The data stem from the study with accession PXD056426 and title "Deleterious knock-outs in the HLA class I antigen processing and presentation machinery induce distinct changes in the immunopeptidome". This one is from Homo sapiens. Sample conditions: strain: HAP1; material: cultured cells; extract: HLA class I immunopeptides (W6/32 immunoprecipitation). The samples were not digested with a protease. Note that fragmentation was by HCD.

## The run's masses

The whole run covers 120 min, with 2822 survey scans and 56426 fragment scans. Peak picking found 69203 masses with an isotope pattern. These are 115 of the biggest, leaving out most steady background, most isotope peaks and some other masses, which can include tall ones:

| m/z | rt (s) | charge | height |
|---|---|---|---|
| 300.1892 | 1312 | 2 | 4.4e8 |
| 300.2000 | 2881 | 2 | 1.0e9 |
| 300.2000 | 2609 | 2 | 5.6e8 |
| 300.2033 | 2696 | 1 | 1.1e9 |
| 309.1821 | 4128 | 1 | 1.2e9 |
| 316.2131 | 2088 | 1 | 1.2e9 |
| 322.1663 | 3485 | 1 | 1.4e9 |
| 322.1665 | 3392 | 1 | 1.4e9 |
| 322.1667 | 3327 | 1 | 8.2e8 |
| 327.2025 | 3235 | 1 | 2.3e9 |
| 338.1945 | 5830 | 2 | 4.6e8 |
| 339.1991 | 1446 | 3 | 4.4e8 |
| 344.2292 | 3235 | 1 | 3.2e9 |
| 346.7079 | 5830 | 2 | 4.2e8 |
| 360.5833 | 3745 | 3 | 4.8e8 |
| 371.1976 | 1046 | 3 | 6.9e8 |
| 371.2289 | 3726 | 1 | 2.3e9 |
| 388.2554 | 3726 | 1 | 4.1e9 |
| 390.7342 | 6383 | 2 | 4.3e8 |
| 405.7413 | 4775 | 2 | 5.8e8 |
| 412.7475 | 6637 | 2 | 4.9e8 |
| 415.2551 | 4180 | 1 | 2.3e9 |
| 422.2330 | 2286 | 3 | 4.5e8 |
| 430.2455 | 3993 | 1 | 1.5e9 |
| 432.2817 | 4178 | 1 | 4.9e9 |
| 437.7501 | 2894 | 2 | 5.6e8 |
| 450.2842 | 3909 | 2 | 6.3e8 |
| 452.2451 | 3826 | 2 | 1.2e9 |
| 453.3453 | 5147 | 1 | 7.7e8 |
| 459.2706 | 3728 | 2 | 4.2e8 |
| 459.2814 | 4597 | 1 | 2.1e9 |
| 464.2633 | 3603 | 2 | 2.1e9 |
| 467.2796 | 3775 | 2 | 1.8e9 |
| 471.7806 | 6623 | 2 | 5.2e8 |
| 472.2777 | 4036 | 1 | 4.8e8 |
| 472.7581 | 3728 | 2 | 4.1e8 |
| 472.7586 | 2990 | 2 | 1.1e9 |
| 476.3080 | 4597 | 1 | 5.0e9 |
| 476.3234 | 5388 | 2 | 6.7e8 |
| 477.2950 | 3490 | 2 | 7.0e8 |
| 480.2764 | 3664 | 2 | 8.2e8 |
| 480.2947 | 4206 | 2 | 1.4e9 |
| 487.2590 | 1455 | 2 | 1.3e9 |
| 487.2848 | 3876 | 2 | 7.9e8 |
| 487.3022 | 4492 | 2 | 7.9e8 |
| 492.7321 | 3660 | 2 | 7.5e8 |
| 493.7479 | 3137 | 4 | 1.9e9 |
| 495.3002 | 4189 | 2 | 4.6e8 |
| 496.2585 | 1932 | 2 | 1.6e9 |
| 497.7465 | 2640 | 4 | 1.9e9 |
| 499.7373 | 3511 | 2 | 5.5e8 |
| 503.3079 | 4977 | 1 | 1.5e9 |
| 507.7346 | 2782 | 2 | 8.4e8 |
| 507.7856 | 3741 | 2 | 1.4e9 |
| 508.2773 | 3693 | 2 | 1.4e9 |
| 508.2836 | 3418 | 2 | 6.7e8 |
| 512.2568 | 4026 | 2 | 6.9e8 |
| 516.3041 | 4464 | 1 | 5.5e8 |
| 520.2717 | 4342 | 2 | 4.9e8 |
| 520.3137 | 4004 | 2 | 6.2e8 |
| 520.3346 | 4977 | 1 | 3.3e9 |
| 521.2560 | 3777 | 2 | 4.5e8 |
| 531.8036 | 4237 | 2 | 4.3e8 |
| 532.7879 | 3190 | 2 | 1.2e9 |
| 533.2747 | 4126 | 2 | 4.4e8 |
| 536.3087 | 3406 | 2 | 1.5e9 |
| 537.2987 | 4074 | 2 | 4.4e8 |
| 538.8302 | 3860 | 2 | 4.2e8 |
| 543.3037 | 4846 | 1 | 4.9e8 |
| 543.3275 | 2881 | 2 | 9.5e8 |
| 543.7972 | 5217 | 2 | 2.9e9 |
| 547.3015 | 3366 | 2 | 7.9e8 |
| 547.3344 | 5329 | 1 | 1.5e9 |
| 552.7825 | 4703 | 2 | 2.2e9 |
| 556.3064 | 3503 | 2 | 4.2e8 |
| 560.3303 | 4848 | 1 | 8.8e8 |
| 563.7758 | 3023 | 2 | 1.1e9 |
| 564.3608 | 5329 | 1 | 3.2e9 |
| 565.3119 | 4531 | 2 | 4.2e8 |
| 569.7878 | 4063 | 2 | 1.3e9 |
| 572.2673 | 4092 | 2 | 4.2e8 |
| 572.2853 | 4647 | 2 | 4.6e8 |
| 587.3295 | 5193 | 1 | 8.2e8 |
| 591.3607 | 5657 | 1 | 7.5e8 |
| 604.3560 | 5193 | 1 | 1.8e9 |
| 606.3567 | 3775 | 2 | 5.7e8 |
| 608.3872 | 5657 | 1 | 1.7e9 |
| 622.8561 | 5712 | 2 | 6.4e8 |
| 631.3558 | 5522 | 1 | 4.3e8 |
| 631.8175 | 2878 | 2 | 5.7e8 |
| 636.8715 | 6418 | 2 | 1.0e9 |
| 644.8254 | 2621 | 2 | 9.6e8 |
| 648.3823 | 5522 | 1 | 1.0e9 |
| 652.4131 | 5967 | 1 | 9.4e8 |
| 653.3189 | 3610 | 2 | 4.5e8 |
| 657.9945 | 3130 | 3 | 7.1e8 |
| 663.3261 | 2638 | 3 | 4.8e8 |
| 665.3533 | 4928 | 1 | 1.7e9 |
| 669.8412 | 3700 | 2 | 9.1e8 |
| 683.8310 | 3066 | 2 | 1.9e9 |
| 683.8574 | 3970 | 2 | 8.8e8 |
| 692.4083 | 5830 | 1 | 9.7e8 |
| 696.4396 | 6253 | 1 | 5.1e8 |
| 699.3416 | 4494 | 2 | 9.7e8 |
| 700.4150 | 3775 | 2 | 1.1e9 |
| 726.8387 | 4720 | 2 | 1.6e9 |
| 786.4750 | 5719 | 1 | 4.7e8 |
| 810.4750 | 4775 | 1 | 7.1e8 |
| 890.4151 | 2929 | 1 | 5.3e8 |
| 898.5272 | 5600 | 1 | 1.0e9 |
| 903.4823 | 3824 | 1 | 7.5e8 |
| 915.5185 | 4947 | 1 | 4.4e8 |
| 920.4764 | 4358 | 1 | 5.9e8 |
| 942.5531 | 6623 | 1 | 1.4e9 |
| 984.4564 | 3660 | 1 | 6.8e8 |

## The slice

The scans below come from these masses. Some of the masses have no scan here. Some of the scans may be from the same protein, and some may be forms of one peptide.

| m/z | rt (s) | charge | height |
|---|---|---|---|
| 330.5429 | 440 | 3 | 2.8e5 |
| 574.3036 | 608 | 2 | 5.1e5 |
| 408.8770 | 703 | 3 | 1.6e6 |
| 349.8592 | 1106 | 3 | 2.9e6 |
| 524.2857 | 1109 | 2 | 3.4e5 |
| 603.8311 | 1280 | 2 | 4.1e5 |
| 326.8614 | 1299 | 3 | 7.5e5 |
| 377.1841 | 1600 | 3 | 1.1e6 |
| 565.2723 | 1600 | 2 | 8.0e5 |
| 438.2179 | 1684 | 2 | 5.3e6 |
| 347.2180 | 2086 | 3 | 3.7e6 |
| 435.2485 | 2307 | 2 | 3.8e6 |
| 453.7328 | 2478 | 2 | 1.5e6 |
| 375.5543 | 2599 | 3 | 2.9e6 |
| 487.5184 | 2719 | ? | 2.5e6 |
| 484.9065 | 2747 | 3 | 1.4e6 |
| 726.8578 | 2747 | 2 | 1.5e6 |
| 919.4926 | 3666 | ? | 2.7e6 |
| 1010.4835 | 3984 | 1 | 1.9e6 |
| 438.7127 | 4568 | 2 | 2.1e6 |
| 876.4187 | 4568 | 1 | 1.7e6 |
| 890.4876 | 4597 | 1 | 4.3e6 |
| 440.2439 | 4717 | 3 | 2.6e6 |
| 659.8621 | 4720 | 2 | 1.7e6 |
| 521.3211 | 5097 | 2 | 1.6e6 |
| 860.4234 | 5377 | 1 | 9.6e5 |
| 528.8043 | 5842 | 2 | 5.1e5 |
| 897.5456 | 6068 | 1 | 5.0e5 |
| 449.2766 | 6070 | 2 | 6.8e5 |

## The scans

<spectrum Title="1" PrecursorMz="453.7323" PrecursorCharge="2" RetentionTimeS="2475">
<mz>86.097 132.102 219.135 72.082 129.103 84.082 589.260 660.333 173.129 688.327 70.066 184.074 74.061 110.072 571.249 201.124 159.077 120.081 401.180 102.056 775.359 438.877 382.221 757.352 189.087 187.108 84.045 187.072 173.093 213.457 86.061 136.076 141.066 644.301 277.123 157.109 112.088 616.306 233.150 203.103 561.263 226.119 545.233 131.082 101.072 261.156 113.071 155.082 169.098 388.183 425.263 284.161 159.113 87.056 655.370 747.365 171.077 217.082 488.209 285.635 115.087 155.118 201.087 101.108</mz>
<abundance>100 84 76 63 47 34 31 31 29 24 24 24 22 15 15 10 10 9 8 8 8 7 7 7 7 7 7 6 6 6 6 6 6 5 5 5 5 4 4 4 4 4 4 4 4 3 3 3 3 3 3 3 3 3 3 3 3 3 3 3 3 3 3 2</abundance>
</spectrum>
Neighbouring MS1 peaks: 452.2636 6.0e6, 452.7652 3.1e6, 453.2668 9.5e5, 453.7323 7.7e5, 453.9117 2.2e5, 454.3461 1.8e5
Sequence: REDSTVSL
Certainty: 99%
Peaks accounted for:
  86.097 L/I immonium
  132.102 y1
  219.135 y2
  72.082 V immonium
  589.260 b5
  660.333 a6
  688.327 b6
  74.061 T immonium
  571.249 b5-18
  201.124 y2-18
  401.180 b3
  102.056 E immonium
  775.359 b7
  757.352 b7-18
  189.087 internal ST
  187.108 internal VS
  84.045 E-18 immonium
  112.088 R-17 immonium
  561.263 a5
  169.098 internal VS-18
  388.183 b7^2+
  159.113 internal VS-28
  747.365 a7
  171.077 internal ST-18
  488.209 b4

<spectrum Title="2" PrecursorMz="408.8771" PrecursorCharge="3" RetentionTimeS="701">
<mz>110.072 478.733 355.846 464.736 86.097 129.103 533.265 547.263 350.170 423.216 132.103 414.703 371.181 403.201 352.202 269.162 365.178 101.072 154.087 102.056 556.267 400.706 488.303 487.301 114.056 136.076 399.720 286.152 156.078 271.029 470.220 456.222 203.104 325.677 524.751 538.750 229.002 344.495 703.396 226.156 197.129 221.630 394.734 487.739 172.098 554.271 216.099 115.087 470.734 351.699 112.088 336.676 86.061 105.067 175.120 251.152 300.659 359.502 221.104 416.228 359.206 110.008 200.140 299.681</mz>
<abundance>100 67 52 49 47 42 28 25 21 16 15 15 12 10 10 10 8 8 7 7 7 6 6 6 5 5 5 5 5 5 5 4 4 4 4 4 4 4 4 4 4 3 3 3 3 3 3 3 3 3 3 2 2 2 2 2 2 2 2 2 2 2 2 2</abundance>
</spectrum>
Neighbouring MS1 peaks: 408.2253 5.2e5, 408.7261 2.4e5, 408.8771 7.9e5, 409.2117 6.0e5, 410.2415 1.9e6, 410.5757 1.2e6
Sequence: REREEQQHL
Certainty: 98%
Peaks accounted for:
  110.072 H immonium
  478.733 b7^2+
  86.097 L/I immonium
  547.263 b8^2+
  132.103 y1
  414.703 b6^2+
  403.201 parent-17^3+
  269.162 y2
  101.072 Q immonium
  102.056 E immonium
  286.152 b2
  470.220 b7-17^2+
  538.750 b8-17^2+
  221.630 b3^2+
  554.271 b4-17
  112.088 R-17 immonium
  251.152 y2-18

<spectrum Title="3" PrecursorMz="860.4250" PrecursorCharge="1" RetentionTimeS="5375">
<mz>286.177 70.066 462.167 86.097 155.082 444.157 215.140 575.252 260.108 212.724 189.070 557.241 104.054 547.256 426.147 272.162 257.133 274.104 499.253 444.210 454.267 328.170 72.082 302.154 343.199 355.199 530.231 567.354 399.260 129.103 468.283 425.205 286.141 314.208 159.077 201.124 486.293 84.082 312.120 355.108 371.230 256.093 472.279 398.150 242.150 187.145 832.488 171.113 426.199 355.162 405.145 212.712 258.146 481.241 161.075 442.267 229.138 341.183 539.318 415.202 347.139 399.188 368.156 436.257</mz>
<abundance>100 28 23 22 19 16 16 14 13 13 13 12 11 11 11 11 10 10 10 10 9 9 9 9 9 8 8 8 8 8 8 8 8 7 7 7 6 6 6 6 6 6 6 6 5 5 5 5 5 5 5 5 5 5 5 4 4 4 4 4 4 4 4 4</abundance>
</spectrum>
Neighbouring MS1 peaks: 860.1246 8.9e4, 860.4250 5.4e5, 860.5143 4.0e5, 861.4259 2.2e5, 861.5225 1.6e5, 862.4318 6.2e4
Sequence: GMASDIPGL
Certainty: 99%
Peaks accounted for:
  286.177 y3
  70.066 P immonium
  462.167 b5
  86.097 L/I immonium
  155.082 internal PG
  444.157 b5-18
  575.252 b6
  260.108 b3
  189.070 b2
  557.241 b6-18
  104.054 M immonium
  547.256 a6
  274.104 internal ASD
  399.260 y4
  159.077 internal AS
  256.093 internal ASD-18
  171.113 y2-18
  405.145 internal MASD
  161.075 a2
  347.139 b4

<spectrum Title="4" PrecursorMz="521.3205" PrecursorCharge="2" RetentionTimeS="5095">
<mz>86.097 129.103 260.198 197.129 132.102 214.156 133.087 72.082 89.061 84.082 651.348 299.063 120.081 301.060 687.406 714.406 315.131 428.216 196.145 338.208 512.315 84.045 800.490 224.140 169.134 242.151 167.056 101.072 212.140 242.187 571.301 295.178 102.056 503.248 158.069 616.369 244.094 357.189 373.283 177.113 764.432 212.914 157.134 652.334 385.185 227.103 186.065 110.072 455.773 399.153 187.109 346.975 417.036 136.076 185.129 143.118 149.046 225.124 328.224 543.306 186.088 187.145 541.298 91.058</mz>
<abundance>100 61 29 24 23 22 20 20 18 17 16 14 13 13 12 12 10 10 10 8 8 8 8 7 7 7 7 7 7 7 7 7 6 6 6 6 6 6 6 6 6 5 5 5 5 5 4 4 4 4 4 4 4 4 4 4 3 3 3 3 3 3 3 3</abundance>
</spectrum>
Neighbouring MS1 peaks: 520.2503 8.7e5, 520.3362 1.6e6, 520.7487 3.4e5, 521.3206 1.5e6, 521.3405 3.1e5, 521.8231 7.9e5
Sequence: QLLANEIKL
Certainty: 99%
Peaks accounted for:
  86.097 L/I immonium
  260.198 y2
  132.102 y1
  214.156 a2
  84.082 K-17 immonium
  651.348 b6-18
  687.406 y6
  315.131 internal ANE
  428.216 internal LANE
  338.208 b3-17
  512.315 parent-18^2+
  84.045 E-18 immonium
  800.490 y7
  224.140 b2-18
  242.151 b2
  101.072 a1
  242.187 y2-18
  102.056 E immonium
  616.369 y5
  244.094 internal NE
  373.283 y3
  764.432 b7-18
  157.134 internal LA-28
  652.334 b6-17
  455.773 b8^2+
  185.129 internal LA
  225.124 b2-17
  186.088 internal AN

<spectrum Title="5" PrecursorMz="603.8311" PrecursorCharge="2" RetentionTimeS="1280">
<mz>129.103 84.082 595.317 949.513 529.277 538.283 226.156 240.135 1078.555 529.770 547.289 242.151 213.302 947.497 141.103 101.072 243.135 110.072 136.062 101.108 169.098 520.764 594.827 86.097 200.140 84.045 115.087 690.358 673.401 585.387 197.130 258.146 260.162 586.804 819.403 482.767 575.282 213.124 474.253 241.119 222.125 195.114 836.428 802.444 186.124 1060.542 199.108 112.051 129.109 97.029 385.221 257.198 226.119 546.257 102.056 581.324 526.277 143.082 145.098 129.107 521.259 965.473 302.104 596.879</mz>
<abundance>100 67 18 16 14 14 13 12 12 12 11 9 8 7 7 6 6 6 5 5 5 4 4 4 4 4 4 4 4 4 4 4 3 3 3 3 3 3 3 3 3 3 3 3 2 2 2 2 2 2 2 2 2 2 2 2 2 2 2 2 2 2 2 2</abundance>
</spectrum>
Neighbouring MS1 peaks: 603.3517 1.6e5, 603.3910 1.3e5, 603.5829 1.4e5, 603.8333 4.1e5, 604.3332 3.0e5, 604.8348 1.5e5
Sequence: KEFEREKQL
Certainty: 99%
Peaks accounted for:
  84.082 K-17 immonium
  595.317 parent-17^2+
  949.513 y7
  529.277 b8-18^2+
  538.283 b8^2+
  240.135 b2-18
  1078.555 y8
  529.770 b8-17^2+
  242.151 y2-18
  947.497 b7
  101.072 Q immonium
  243.135 y2-17
  101.108 a1
  594.827 parent-18^2+
  86.097 L/I immonium
  84.045 E-18 immonium
  690.358 b5
  673.401 y5
  258.146 b2
  260.162 y2
  819.403 b6
  474.253 b7^2+
  241.119 b2-17
  802.444 y6
  1060.542 y8-18
  102.056 E immonium

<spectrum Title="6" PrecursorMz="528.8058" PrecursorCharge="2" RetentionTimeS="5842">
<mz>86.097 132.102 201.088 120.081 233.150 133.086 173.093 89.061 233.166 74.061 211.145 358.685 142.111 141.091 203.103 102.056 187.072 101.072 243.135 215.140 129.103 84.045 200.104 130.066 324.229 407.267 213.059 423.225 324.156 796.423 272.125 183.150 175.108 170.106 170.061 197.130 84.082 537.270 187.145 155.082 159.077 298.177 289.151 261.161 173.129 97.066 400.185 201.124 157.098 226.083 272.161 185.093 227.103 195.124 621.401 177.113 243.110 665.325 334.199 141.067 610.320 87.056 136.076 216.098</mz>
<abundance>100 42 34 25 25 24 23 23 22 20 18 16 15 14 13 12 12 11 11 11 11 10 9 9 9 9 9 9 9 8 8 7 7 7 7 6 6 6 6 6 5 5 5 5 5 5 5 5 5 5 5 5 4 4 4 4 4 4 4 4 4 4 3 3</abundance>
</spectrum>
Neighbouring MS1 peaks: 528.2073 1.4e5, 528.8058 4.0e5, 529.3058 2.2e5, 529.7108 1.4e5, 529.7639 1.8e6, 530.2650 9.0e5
Sequence: AEAQPLLTTL
Certainty: 99%
Peaks accounted for:
  86.097 L/I immonium
  132.102 y1
  201.088 b2
  233.150 y2
  173.093 a2
  74.061 T immonium
  102.056 E immonium
  101.072 Q immonium
  215.140 y2-18
  84.045 E-18 immonium
  324.229 internal PLL
  272.125 b3
  400.185 b4
  334.199 y3
  610.320 b6

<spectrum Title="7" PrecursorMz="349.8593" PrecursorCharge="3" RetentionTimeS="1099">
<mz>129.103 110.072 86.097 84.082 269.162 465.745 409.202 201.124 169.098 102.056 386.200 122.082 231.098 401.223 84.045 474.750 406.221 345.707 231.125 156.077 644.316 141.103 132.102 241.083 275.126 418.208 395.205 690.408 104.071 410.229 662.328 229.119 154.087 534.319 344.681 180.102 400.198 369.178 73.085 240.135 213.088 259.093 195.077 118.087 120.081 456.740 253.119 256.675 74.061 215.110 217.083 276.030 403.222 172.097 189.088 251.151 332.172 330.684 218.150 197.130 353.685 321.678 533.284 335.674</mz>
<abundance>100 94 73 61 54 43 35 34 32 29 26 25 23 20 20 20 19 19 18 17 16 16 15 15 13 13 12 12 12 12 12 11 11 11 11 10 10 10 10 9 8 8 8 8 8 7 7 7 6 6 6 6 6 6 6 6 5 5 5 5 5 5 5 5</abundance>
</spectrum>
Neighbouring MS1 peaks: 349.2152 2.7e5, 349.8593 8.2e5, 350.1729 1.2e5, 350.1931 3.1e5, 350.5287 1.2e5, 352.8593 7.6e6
Sequence: VEEGVKHHL
Certainty: 99%
Peaks accounted for:
  110.072 H immonium
  86.097 L/I immonium
  84.082 K-17 immonium
  269.162 y2
  465.745 y8-18^2+
  201.124 a2
  102.056 E immonium
  401.223 y7-18^2+
  84.045 E-18 immonium
  474.750 y8^2+
  406.221 y3
  345.707 y6^2+
  132.102 y1
  690.408 y6
  410.229 y7^2+
  229.119 b2
  534.319 y4
  403.222 internal KHH
  251.151 y2-18
  321.678 b6^2+

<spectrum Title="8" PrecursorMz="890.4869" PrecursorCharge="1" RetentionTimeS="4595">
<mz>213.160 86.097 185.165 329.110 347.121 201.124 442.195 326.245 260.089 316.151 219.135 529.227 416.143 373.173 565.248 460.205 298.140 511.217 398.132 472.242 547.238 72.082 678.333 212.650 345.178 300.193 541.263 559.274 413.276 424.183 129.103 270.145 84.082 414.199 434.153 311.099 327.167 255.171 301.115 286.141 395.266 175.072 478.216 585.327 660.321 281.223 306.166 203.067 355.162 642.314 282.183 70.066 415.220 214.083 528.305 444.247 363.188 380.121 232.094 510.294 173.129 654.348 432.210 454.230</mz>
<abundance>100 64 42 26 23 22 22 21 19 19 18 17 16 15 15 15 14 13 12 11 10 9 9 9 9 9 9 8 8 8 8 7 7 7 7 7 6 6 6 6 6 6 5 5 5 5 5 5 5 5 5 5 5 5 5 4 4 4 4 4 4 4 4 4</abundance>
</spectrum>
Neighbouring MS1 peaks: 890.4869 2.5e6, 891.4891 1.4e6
Sequence: LVISDGSSL
Certainty: 99%
Peaks accounted for:
  213.160 b2
  86.097 L/I immonium
  185.165 a2
  347.121 internal SDGS
  201.124 y2-18
  326.245 b3
  260.089 internal SDG
  316.151 internal ISD
  219.135 y2
  373.173 internal ISDG
  565.248 y6
  460.205 y5-18
  298.140 internal ISD-18
  547.238 y6-18
  72.082 V immonium
  678.333 y7
  345.178 y4-18
  300.193 internal VIS
  413.276 b4
  395.266 b4-18
  175.072 internal SS
  478.216 y5
  585.327 b6
  660.321 y7-18
  306.166 y3
  203.067 internal SD
  282.183 internal VIS-18
  415.220 internal VISD
  214.083 internal GSS-18
  528.305 b5
  363.188 y4
  232.094 internal GSS
  510.294 b5-18
  654.348 b7-18

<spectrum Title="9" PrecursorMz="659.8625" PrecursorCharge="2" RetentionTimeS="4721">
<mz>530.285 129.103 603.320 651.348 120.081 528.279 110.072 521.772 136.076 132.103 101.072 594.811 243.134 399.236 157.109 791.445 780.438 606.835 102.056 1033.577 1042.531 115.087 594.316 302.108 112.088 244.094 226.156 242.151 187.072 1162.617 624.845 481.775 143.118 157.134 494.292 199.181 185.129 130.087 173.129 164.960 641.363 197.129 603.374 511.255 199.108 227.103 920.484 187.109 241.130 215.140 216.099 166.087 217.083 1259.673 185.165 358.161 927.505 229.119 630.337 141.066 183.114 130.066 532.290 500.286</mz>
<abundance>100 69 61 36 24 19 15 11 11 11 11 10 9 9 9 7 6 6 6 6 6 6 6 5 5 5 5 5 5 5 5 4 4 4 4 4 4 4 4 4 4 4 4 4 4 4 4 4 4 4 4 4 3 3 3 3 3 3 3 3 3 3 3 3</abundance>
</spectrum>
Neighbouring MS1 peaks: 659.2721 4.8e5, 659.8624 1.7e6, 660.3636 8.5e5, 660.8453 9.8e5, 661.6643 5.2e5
Sequence: REIEIRFDQL
Certainty: 99%
Peaks accounted for:
  530.285 b8^2+
  651.348 parent-17^2+
  120.081 F immonium
  528.279 b4
  521.772 b8-17^2+
  132.103 y1
  101.072 Q immonium
  243.134 y2-17
  399.236 b3
  791.445 y6
  780.438 b6-17
  102.056 E immonium
  1033.577 y8
  1042.531 b8-17
  594.316 b9^2+
  112.088 R-17 immonium
  244.094 internal DQ
  242.151 y2-18
  1162.617 y9
  641.363 b5
  511.255 b4-17
  920.484 y7
  216.099 internal DQ-28
  358.161 y3-17
  927.505 b7-17
  532.290 internal IRFD
  500.286 a4

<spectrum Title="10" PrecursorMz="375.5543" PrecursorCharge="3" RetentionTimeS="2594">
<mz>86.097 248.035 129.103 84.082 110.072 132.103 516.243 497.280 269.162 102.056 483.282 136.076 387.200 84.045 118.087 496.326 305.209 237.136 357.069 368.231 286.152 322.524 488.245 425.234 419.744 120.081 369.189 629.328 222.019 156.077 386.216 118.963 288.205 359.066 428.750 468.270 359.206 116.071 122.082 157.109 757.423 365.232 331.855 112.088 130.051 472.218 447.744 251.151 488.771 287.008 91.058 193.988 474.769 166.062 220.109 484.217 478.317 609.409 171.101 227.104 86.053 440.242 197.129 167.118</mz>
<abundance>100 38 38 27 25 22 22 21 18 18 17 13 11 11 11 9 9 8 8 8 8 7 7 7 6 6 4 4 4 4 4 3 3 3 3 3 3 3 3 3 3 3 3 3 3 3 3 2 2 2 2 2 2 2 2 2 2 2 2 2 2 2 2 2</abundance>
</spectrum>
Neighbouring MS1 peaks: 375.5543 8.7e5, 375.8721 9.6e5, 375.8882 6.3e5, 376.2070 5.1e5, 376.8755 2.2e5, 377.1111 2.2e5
Sequence: RETELKVHL
Certainty: 99%
Peaks accounted for:
  86.097 L/I immonium
  84.082 K-17 immonium
  110.072 H immonium
  132.103 y1
  516.243 b4
  497.280 b8^2+
  269.162 y2
  102.056 E immonium
  387.200 b3
  84.045 E-18 immonium
  496.326 y4
  305.209 y5^2+
  237.136 internal VH
  368.231 y3
  286.152 b2
  488.245 a4
  419.744 b7-18^2+
  369.189 b3-18
  629.328 b5
  428.750 b7^2+
  359.206 a3
  757.423 b6
  365.232 internal KVH
  112.088 R-17 immonium
  251.151 y2-18
  488.771 b8-17^2+
  478.317 y4-18
  609.409 y5

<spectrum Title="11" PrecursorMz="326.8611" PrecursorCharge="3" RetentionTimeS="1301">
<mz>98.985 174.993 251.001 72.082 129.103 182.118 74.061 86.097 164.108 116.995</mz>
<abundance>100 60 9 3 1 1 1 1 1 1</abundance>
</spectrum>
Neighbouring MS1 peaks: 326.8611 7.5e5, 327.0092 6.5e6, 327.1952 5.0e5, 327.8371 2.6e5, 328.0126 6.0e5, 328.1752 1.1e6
Sequence: TM(+15.99)SAVVKKV
Certainty: 60%
Peaks accounted for:
  72.082 V immonium
  74.061 a1

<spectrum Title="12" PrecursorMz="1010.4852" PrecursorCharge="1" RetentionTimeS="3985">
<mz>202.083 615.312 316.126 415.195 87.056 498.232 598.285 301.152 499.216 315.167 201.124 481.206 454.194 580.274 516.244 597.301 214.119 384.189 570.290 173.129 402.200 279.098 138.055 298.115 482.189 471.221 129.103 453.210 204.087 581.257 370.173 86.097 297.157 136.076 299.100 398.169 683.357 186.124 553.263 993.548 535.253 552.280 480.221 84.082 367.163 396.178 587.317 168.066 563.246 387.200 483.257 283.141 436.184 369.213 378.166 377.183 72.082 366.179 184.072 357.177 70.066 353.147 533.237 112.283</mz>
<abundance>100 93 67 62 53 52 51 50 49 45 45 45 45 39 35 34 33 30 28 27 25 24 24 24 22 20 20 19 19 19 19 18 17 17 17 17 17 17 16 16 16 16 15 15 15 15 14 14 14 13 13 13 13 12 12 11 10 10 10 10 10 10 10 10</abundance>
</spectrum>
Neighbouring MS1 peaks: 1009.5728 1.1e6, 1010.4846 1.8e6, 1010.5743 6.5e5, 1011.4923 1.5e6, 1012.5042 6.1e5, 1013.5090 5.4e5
Sequence: SLNSNVYDV
Certainty: 98%
Peaks accounted for:
  615.312 b6
  316.126 internal NSN
  415.195 internal NSNV
  87.056 N immonium
  498.232 b5-18
  598.285 b6-17
  301.152 internal SNV
  499.216 b5-17
  315.167 b3
  201.124 b2
  516.244 b5
  597.301 b6-18
  384.189 b4-18
  173.129 a2
  402.200 b4
  298.115 internal NSN-18
  86.097 L/I immonium
  136.076 Y immonium
  396.178 y3
  587.317 a6
  283.141 internal SNV-18
  378.166 y3-18
  377.183 internal NVY
  72.082 V immonium

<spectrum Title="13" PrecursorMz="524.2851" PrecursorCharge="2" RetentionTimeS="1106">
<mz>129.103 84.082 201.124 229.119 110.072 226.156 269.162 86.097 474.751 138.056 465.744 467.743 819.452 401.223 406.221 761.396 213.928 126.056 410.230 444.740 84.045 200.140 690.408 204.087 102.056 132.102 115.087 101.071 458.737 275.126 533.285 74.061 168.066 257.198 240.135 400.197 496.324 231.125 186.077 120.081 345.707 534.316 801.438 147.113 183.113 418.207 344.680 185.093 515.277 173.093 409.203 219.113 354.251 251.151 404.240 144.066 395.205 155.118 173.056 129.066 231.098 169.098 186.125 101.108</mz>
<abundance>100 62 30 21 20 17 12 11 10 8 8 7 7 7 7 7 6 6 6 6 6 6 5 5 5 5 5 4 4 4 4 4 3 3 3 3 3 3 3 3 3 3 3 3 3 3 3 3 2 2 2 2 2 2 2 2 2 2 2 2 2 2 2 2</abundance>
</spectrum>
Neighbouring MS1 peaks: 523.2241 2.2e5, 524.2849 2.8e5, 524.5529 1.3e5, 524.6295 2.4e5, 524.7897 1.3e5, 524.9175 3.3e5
Same neutral mass as scan 7, at another charge and at about the same time. Shared peaks include scan 7's y1, y2, y3, y4, y6, y6^2+, y7^2+ and y8^2+.
Sequence: VEEGVKHHL
Certainty: 99%
Peaks accounted for:
  84.082 K-17 immonium
  201.124 a2
  229.119 b2
  110.072 H immonium
  269.162 y2
  86.097 L/I immonium
  474.751 y8^2+
  465.744 y8-18^2+
  819.452 y7
  401.223 y7-18^2+
  406.221 y3
  761.396 b7-18
  410.230 y7^2+
  84.045 E-18 immonium
  690.408 y6
  102.056 E immonium
  132.102 y1
  458.737 b8^2+
  345.707 y6^2+
  534.316 y4
  801.438 y7-18
  515.277 parent-18^2+
  251.151 y2-18
  101.108 K immonium

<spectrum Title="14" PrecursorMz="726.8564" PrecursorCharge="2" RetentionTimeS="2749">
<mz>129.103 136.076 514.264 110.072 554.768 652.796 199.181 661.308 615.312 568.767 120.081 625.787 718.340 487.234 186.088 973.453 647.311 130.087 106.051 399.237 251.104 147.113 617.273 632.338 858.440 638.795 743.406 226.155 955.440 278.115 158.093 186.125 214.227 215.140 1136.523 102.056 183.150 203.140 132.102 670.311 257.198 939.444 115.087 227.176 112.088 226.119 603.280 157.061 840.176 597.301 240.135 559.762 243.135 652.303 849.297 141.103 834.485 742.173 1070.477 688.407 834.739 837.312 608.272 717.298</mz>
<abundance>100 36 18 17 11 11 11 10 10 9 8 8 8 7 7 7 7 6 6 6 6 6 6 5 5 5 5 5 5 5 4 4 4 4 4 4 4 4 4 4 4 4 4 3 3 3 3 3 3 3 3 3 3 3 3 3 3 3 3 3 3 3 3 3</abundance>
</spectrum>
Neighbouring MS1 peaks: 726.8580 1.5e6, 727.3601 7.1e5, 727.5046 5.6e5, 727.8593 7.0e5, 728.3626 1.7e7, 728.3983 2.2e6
Sequence: REIDTKDDYNAL
Certainty: 99%
Peaks accounted for:
  136.076 Y immonium
  514.264 b4
  652.796 b11-17^2+
  661.308 b11^2+
  615.312 b5
  568.767 b9^2+
  625.787 b10^2+
  718.340 parent-17^2+
  487.234 b8^2+
  973.453 b8
  399.237 b3
  617.273 b10-17^2+
  858.440 b7
  743.406 b6
  1136.523 b9
  102.056 E immonium
  203.140 y2
  132.102 y1
  939.444 y8
  112.088 R-17 immonium
  597.301 b5-18
  559.762 b9-18^2+
  652.303 b11-18^2+

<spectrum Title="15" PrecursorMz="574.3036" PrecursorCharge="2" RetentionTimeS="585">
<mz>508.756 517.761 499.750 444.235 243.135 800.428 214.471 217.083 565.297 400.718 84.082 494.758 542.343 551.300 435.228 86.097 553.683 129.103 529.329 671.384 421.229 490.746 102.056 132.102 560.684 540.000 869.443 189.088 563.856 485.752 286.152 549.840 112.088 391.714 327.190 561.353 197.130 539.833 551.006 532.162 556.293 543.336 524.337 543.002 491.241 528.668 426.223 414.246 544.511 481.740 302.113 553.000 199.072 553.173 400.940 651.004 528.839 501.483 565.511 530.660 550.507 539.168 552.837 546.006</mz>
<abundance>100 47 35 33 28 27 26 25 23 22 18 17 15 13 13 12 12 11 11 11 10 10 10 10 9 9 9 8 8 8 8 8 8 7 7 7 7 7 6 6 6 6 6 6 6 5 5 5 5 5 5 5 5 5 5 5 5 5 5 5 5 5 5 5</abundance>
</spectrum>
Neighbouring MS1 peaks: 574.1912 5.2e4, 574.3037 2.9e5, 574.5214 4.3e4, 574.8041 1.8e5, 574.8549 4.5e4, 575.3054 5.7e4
Sequence: REKKEESEL
Certainty: 99%
Peaks accounted for:
  508.756 b8^2+
  499.750 b8-18^2+
  444.235 b7^2+
  243.135 y2-18
  800.428 b6
  217.083 internal ES
  565.297 parent-18^2+
  400.718 b6^2+
  84.082 K-17 immonium
  542.343 b4
  435.228 b7-18^2+
  86.097 L/I immonium
  671.384 b5
  102.056 E immonium
  132.102 y1
  869.443 b7-18
  189.088 internal ES-28
  286.152 b2
  112.088 R-17 immonium
  391.714 b6-18^2+
  327.190 b5-18^2+
  524.337 b4-18
  414.246 b3
  199.072 internal ES-18

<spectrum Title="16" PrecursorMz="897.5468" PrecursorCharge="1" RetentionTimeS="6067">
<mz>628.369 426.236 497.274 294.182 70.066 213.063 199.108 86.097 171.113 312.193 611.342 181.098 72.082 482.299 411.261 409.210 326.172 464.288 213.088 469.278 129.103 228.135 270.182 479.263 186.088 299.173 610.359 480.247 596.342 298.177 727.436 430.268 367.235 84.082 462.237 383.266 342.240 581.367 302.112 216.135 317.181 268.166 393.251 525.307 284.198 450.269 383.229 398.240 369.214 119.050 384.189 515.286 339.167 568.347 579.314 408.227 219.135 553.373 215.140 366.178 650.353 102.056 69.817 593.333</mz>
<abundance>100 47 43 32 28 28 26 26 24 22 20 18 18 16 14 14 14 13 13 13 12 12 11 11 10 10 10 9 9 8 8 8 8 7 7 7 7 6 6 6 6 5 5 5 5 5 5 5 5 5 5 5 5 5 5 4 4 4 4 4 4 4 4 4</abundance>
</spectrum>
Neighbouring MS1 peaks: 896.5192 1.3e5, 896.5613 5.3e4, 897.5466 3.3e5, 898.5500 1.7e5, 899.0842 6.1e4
Sequence: VAVPTLNAL
Certainty: 99%
Peaks accounted for:
  628.369 y6
  426.236 internal PTLN
  497.274 internal PTLNA
  294.182 internal PTL-18
  70.066 P immonium
  86.097 L/I immonium
  171.113 b2
  312.193 internal PTL
  611.342 y6-17
  72.082 V immonium
  411.261 internal VPTL
  270.182 b3
  299.173 y3-18
  610.359 y6-18
  298.177 internal VPT
  727.436 y7
  430.268 y4
  367.235 b4
  581.367 b6
  317.181 y3
  268.166 internal AVP
  450.269 b5-18
  369.214 internal AVPT
  553.373 a6

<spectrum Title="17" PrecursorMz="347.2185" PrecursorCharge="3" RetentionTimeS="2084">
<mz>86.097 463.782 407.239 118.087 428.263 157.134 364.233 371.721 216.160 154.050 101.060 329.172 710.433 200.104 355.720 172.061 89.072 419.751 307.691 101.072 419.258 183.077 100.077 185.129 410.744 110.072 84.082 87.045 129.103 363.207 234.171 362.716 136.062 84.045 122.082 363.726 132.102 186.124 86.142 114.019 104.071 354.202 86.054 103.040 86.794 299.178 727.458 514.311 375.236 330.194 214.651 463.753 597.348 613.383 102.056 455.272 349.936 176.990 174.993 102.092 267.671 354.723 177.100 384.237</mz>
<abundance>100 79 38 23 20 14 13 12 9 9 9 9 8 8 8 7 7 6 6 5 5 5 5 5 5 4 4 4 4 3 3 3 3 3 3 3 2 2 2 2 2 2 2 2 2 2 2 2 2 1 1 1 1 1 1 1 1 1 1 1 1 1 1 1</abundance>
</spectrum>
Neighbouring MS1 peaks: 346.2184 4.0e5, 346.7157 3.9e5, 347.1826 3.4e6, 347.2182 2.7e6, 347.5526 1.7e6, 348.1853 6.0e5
Sequence: LAQPVRRSL
Certainty: 99%
Peaks accounted for:
  86.097 L/I immonium
  463.782 y8^2+
  428.263 y7^2+
  157.134 a2
  364.233 y6^2+
  710.433 y6-17
  200.104 internal AQ
  355.720 y6-17^2+
  419.751 y7-17^2+
  101.072 Q immonium
  419.258 y7-18^2+
  185.129 b2
  84.045 Q-17 immonium
  132.102 y1
  727.458 y6
  514.311 y4-17
  375.236 y3
  613.383 y5-17
  455.272 y8-17^2+

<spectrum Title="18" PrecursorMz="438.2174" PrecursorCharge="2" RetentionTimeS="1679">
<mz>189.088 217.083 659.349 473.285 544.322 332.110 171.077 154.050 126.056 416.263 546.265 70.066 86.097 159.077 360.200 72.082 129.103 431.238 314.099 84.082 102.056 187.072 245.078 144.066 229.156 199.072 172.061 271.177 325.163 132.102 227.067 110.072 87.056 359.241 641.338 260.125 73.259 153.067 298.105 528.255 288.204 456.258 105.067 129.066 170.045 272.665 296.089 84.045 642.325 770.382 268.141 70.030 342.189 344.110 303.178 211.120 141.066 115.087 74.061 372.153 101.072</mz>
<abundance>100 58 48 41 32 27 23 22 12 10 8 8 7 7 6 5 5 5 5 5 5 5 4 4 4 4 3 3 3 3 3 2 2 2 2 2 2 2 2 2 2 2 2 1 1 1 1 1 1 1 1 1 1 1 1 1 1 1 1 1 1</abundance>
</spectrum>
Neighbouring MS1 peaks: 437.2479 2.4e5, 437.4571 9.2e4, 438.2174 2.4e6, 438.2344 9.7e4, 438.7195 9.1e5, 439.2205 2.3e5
Sequence: SEDAGGARL
Certainty: 99%
Peaks accounted for:
  189.088 a2
  217.083 b2
  659.349 y7
  473.285 y5
  544.322 y6
  332.110 b3
  416.263 y4
  86.097 L/I immonium
  159.077 internal DA-28
  314.099 b3-18
  102.056 E immonium
  187.072 internal DA
  245.078 internal ED
  199.072 b2-18
  271.177 y2-17
  132.102 y1
  227.067 internal ED-18
  359.241 y3
  641.338 y7-18
  288.204 y2
  456.258 y5-17
  129.066 internal AG
  272.665 y6^2+
  84.045 E-18 immonium
  642.325 y7-17
  770.382 y8-18
  342.189 internal GGAR
  101.072 internal AG-28

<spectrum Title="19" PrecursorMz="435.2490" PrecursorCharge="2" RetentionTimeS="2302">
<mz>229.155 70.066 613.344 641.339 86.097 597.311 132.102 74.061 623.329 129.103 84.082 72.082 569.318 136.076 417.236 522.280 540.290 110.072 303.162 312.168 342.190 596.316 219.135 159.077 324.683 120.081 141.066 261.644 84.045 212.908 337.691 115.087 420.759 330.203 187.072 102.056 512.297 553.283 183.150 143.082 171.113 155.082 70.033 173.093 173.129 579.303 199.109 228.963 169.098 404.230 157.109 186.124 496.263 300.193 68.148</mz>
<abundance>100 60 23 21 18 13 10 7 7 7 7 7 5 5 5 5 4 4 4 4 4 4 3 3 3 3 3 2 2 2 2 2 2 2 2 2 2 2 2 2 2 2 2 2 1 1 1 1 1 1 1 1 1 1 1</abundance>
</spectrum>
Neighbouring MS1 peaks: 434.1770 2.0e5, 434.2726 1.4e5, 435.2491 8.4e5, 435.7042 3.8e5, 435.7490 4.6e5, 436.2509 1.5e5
Sequence: RAGGPTTPL
Certainty: 99%
Peaks accounted for:
  229.155 y2
  70.066 P immonium
  613.344 a7
  641.339 b7
  86.097 L/I immonium
  132.102 y1
  74.061 T immonium
  623.329 b7-18
  522.280 b6-18
  540.290 b6
  312.168 b7-18^2+
  342.190 b4
  261.644 b6-18^2+
  330.203 y3
  512.297 a6
  171.113 internal PT-28
  155.082 internal GP
  199.109 internal PT

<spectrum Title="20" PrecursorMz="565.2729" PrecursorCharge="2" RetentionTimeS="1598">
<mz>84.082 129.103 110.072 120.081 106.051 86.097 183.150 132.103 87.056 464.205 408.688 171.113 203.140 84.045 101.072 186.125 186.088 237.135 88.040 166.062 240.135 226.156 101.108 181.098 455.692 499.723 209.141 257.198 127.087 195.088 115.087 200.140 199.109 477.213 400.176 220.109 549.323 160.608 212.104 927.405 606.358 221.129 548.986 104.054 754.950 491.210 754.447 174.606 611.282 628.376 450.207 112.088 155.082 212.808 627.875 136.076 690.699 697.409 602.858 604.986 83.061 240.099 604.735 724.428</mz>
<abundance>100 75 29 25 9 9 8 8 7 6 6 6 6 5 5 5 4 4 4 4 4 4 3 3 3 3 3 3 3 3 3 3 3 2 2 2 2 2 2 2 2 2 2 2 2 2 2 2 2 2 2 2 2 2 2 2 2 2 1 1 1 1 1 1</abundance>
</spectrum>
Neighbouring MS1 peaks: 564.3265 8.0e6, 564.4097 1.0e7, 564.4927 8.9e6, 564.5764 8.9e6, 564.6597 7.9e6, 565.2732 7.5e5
Sequence: KESHEMGQAL
Certainty: 90%
Peaks accounted for:
  84.082 K-17 immonium
  110.072 H immonium
  86.097 L/I immonium
  132.103 y1
  464.205 b8^2+
  203.140 y2
  84.045 E-18 immonium
  101.072 Q immonium
  240.135 b2-18
  101.108 a1
  455.692 b8-17^2+
  499.723 b9^2+
  400.176 b7^2+
  927.405 b8
  104.054 M immonium
  491.210 b9-17^2+
  611.282 b5

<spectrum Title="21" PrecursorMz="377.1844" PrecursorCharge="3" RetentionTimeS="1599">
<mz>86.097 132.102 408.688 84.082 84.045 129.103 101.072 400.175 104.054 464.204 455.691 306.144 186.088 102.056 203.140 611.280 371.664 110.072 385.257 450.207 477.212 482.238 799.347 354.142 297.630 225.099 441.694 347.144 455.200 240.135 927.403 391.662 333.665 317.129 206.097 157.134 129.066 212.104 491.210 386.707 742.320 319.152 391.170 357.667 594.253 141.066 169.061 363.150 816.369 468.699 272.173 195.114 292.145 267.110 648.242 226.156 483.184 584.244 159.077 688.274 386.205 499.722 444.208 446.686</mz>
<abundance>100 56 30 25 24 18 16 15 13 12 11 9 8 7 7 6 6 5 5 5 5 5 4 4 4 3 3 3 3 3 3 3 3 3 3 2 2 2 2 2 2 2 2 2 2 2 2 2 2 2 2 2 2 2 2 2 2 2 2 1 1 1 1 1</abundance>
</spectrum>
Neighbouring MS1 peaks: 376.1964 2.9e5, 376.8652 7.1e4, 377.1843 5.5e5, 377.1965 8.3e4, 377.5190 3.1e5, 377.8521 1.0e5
Same neutral mass as scan 20, in a different charge state and at about the same time. The peaks in common include that scan's b5, b7^2+, b8, b8^2+, b9^2+, y1 and y2.
Sequence: KESHEMGQAL
Certainty: 99%
Peaks accounted for:
  86.097 L/I immonium
  132.102 y1
  84.082 K-17 immonium
  84.045 E-18 immonium
  101.072 Q immonium
  400.175 b7^2+
  104.054 M immonium
  464.204 b8^2+
  455.691 b8-17^2+
  306.144 b5^2+
  186.088 internal GQ
  102.056 E immonium
  203.140 y2
  611.280 b5
  371.664 b6^2+
  110.072 H immonium
  482.238 b4
  799.347 b7
  354.142 internal ESH
  297.630 b5-17^2+
  225.099 internal SH
  455.200 b8-18^2+
  240.135 b2-18
  927.403 b8
  391.662 b7-17^2+
  317.129 internal MGQ
  491.210 b9-17^2+
  742.320 b6
  391.170 b7-18^2+
  594.253 b5-17
  363.150 b6-17^2+
  267.110 internal HE
  483.184 internal ESHE
  499.722 b9^2+

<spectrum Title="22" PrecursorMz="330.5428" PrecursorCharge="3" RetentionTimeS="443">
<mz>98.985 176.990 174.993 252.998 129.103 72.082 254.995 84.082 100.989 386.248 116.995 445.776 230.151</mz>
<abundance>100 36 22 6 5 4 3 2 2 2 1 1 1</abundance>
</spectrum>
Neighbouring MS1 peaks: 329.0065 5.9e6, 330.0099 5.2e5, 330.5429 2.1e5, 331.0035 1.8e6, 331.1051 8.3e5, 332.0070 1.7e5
Sequence: RLSGKTKTV
Certainty: 35%
Close rivals: KTKTSPKLS (prob. 25%); KTREKKSL (prob. 5%)
Peaks accounted for under the best match:
  72.082 V immonium
  84.082 K-17 immonium
  386.248 b7^2+

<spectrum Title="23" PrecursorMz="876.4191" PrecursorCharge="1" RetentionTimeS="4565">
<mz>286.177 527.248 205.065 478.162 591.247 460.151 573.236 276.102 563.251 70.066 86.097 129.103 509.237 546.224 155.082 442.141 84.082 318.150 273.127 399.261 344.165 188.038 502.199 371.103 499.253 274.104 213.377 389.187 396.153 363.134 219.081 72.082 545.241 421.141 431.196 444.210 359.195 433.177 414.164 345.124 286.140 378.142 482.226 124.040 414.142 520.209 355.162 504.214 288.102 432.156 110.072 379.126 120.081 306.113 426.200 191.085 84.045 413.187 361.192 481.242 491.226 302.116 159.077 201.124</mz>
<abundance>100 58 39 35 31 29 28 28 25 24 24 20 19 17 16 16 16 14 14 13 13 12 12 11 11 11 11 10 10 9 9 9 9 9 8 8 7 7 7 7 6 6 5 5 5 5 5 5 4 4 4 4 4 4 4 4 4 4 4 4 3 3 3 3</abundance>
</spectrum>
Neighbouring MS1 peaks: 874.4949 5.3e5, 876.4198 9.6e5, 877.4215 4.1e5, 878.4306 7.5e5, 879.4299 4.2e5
Compared with scan 3, the neutral mass is about 15.99 Da heavier. Shared peaks include scan 3's y3 and y4. Moved by the same mass: scan 3's b2 to 205.065, b3 to 276.102, b4 to 363.134, b5 to 478.162, b6 to 591.247.
Sequence: GM(+15.99)ASDIPGL
Certainty: 99%
Peaks accounted for:
  286.177 y3
  527.248 b6-64
  205.065 b2
  478.162 b5
  591.247 b6
  460.151 b5-18
  573.236 b6-18
  276.102 b3
  563.251 a6
  70.066 P immonium
  86.097 L/I immonium
  155.082 internal PG
  399.261 y4
  274.104 internal ASD
  363.134 b4
  219.081 internal M(+15.99)A
  421.141 internal M(+15.99)ASD
  414.164 b5-64
  345.124 b4-18
  288.102 internal M(+15.99)AS-18
  306.113 internal M(+15.99)AS
  191.085 internal M(+15.99)A-28
  159.077 internal AS

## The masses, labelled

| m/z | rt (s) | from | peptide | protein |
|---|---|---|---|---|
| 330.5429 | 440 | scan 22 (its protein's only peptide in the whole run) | RLSGKTKTV (only a guess) | MVB12A, if the peptide is right (rests on one peptide) |
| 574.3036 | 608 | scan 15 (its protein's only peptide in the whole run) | REKKEESEL | KLF6 (rests on one peptide) |
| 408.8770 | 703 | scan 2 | REREEQQHL | MTCL2 |
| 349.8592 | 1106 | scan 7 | VEEGVKHHL | NRBP1 |
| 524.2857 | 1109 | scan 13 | VEEGVKHHL | NRBP1 |
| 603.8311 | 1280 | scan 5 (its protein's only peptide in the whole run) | KEFEREKQL | BLOC1S6 (rests on one peptide) |
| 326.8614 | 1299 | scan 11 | TM(+15.99)SAVVKKV (uncertain) | POLR3C, if the peptide is right |
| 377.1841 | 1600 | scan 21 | KESHEMGQAL | SPAG5 |
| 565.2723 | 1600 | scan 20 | KESHEMGQAL | SPAG5 |
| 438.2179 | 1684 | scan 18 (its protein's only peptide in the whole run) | SEDAGGARL | MAPK8IP2 (rests on one peptide) |
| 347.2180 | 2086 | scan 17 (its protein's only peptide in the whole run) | LAQPVRRSL | SLAIN2 (rests on one peptide) |
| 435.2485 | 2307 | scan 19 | RAGGPTTPL | LMNB1 |
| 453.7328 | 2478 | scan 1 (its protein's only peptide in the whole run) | REDSTVSL | DUSP4 (rests on one peptide) |
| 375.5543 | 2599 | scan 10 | RETELKVHL | MTCL2 |
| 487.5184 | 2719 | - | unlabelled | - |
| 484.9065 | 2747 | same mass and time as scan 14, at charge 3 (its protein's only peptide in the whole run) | REIDTKDDYNAL | IL17RB (rests on one peptide) |
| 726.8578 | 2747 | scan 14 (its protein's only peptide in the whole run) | REIDTKDDYNAL | IL17RB (rests on one peptide) |
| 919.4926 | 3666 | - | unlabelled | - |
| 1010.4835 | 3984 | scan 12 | SLNSNVYDV | VCPIP1 |
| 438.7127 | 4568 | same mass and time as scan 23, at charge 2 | GM(+15.99)ASDIPGL | GBF1 |
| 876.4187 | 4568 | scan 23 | GM(+15.99)ASDIPGL | GBF1 |
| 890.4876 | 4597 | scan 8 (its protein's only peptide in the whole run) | LVISDGSSL | PAIP2 (rests on one peptide) |
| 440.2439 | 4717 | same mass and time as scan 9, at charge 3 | REIEIRFDQL | HJURP |
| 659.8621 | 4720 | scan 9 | REIEIRFDQL | HJURP |
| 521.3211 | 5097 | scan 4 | QLLANEIKL | RIMKLB |
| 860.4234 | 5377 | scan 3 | GMASDIPGL | GBF1 |
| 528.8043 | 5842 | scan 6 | AEAQPLLTTL | PLAGL2 |
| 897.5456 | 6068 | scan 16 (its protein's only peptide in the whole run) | VAVPTLNAL | CNPPD1 (rests on one peptide) |
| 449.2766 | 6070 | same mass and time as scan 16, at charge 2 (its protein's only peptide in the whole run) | VAVPTLNAL | CNPPD1 (rests on one peptide) |

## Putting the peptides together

- Scans 2 and 10: 2 peptides of Microtubule cross-linking factor 2 (MTCL2, O94964). These scans cover residues 442-450 and 1052-1060 of its 1661 residues.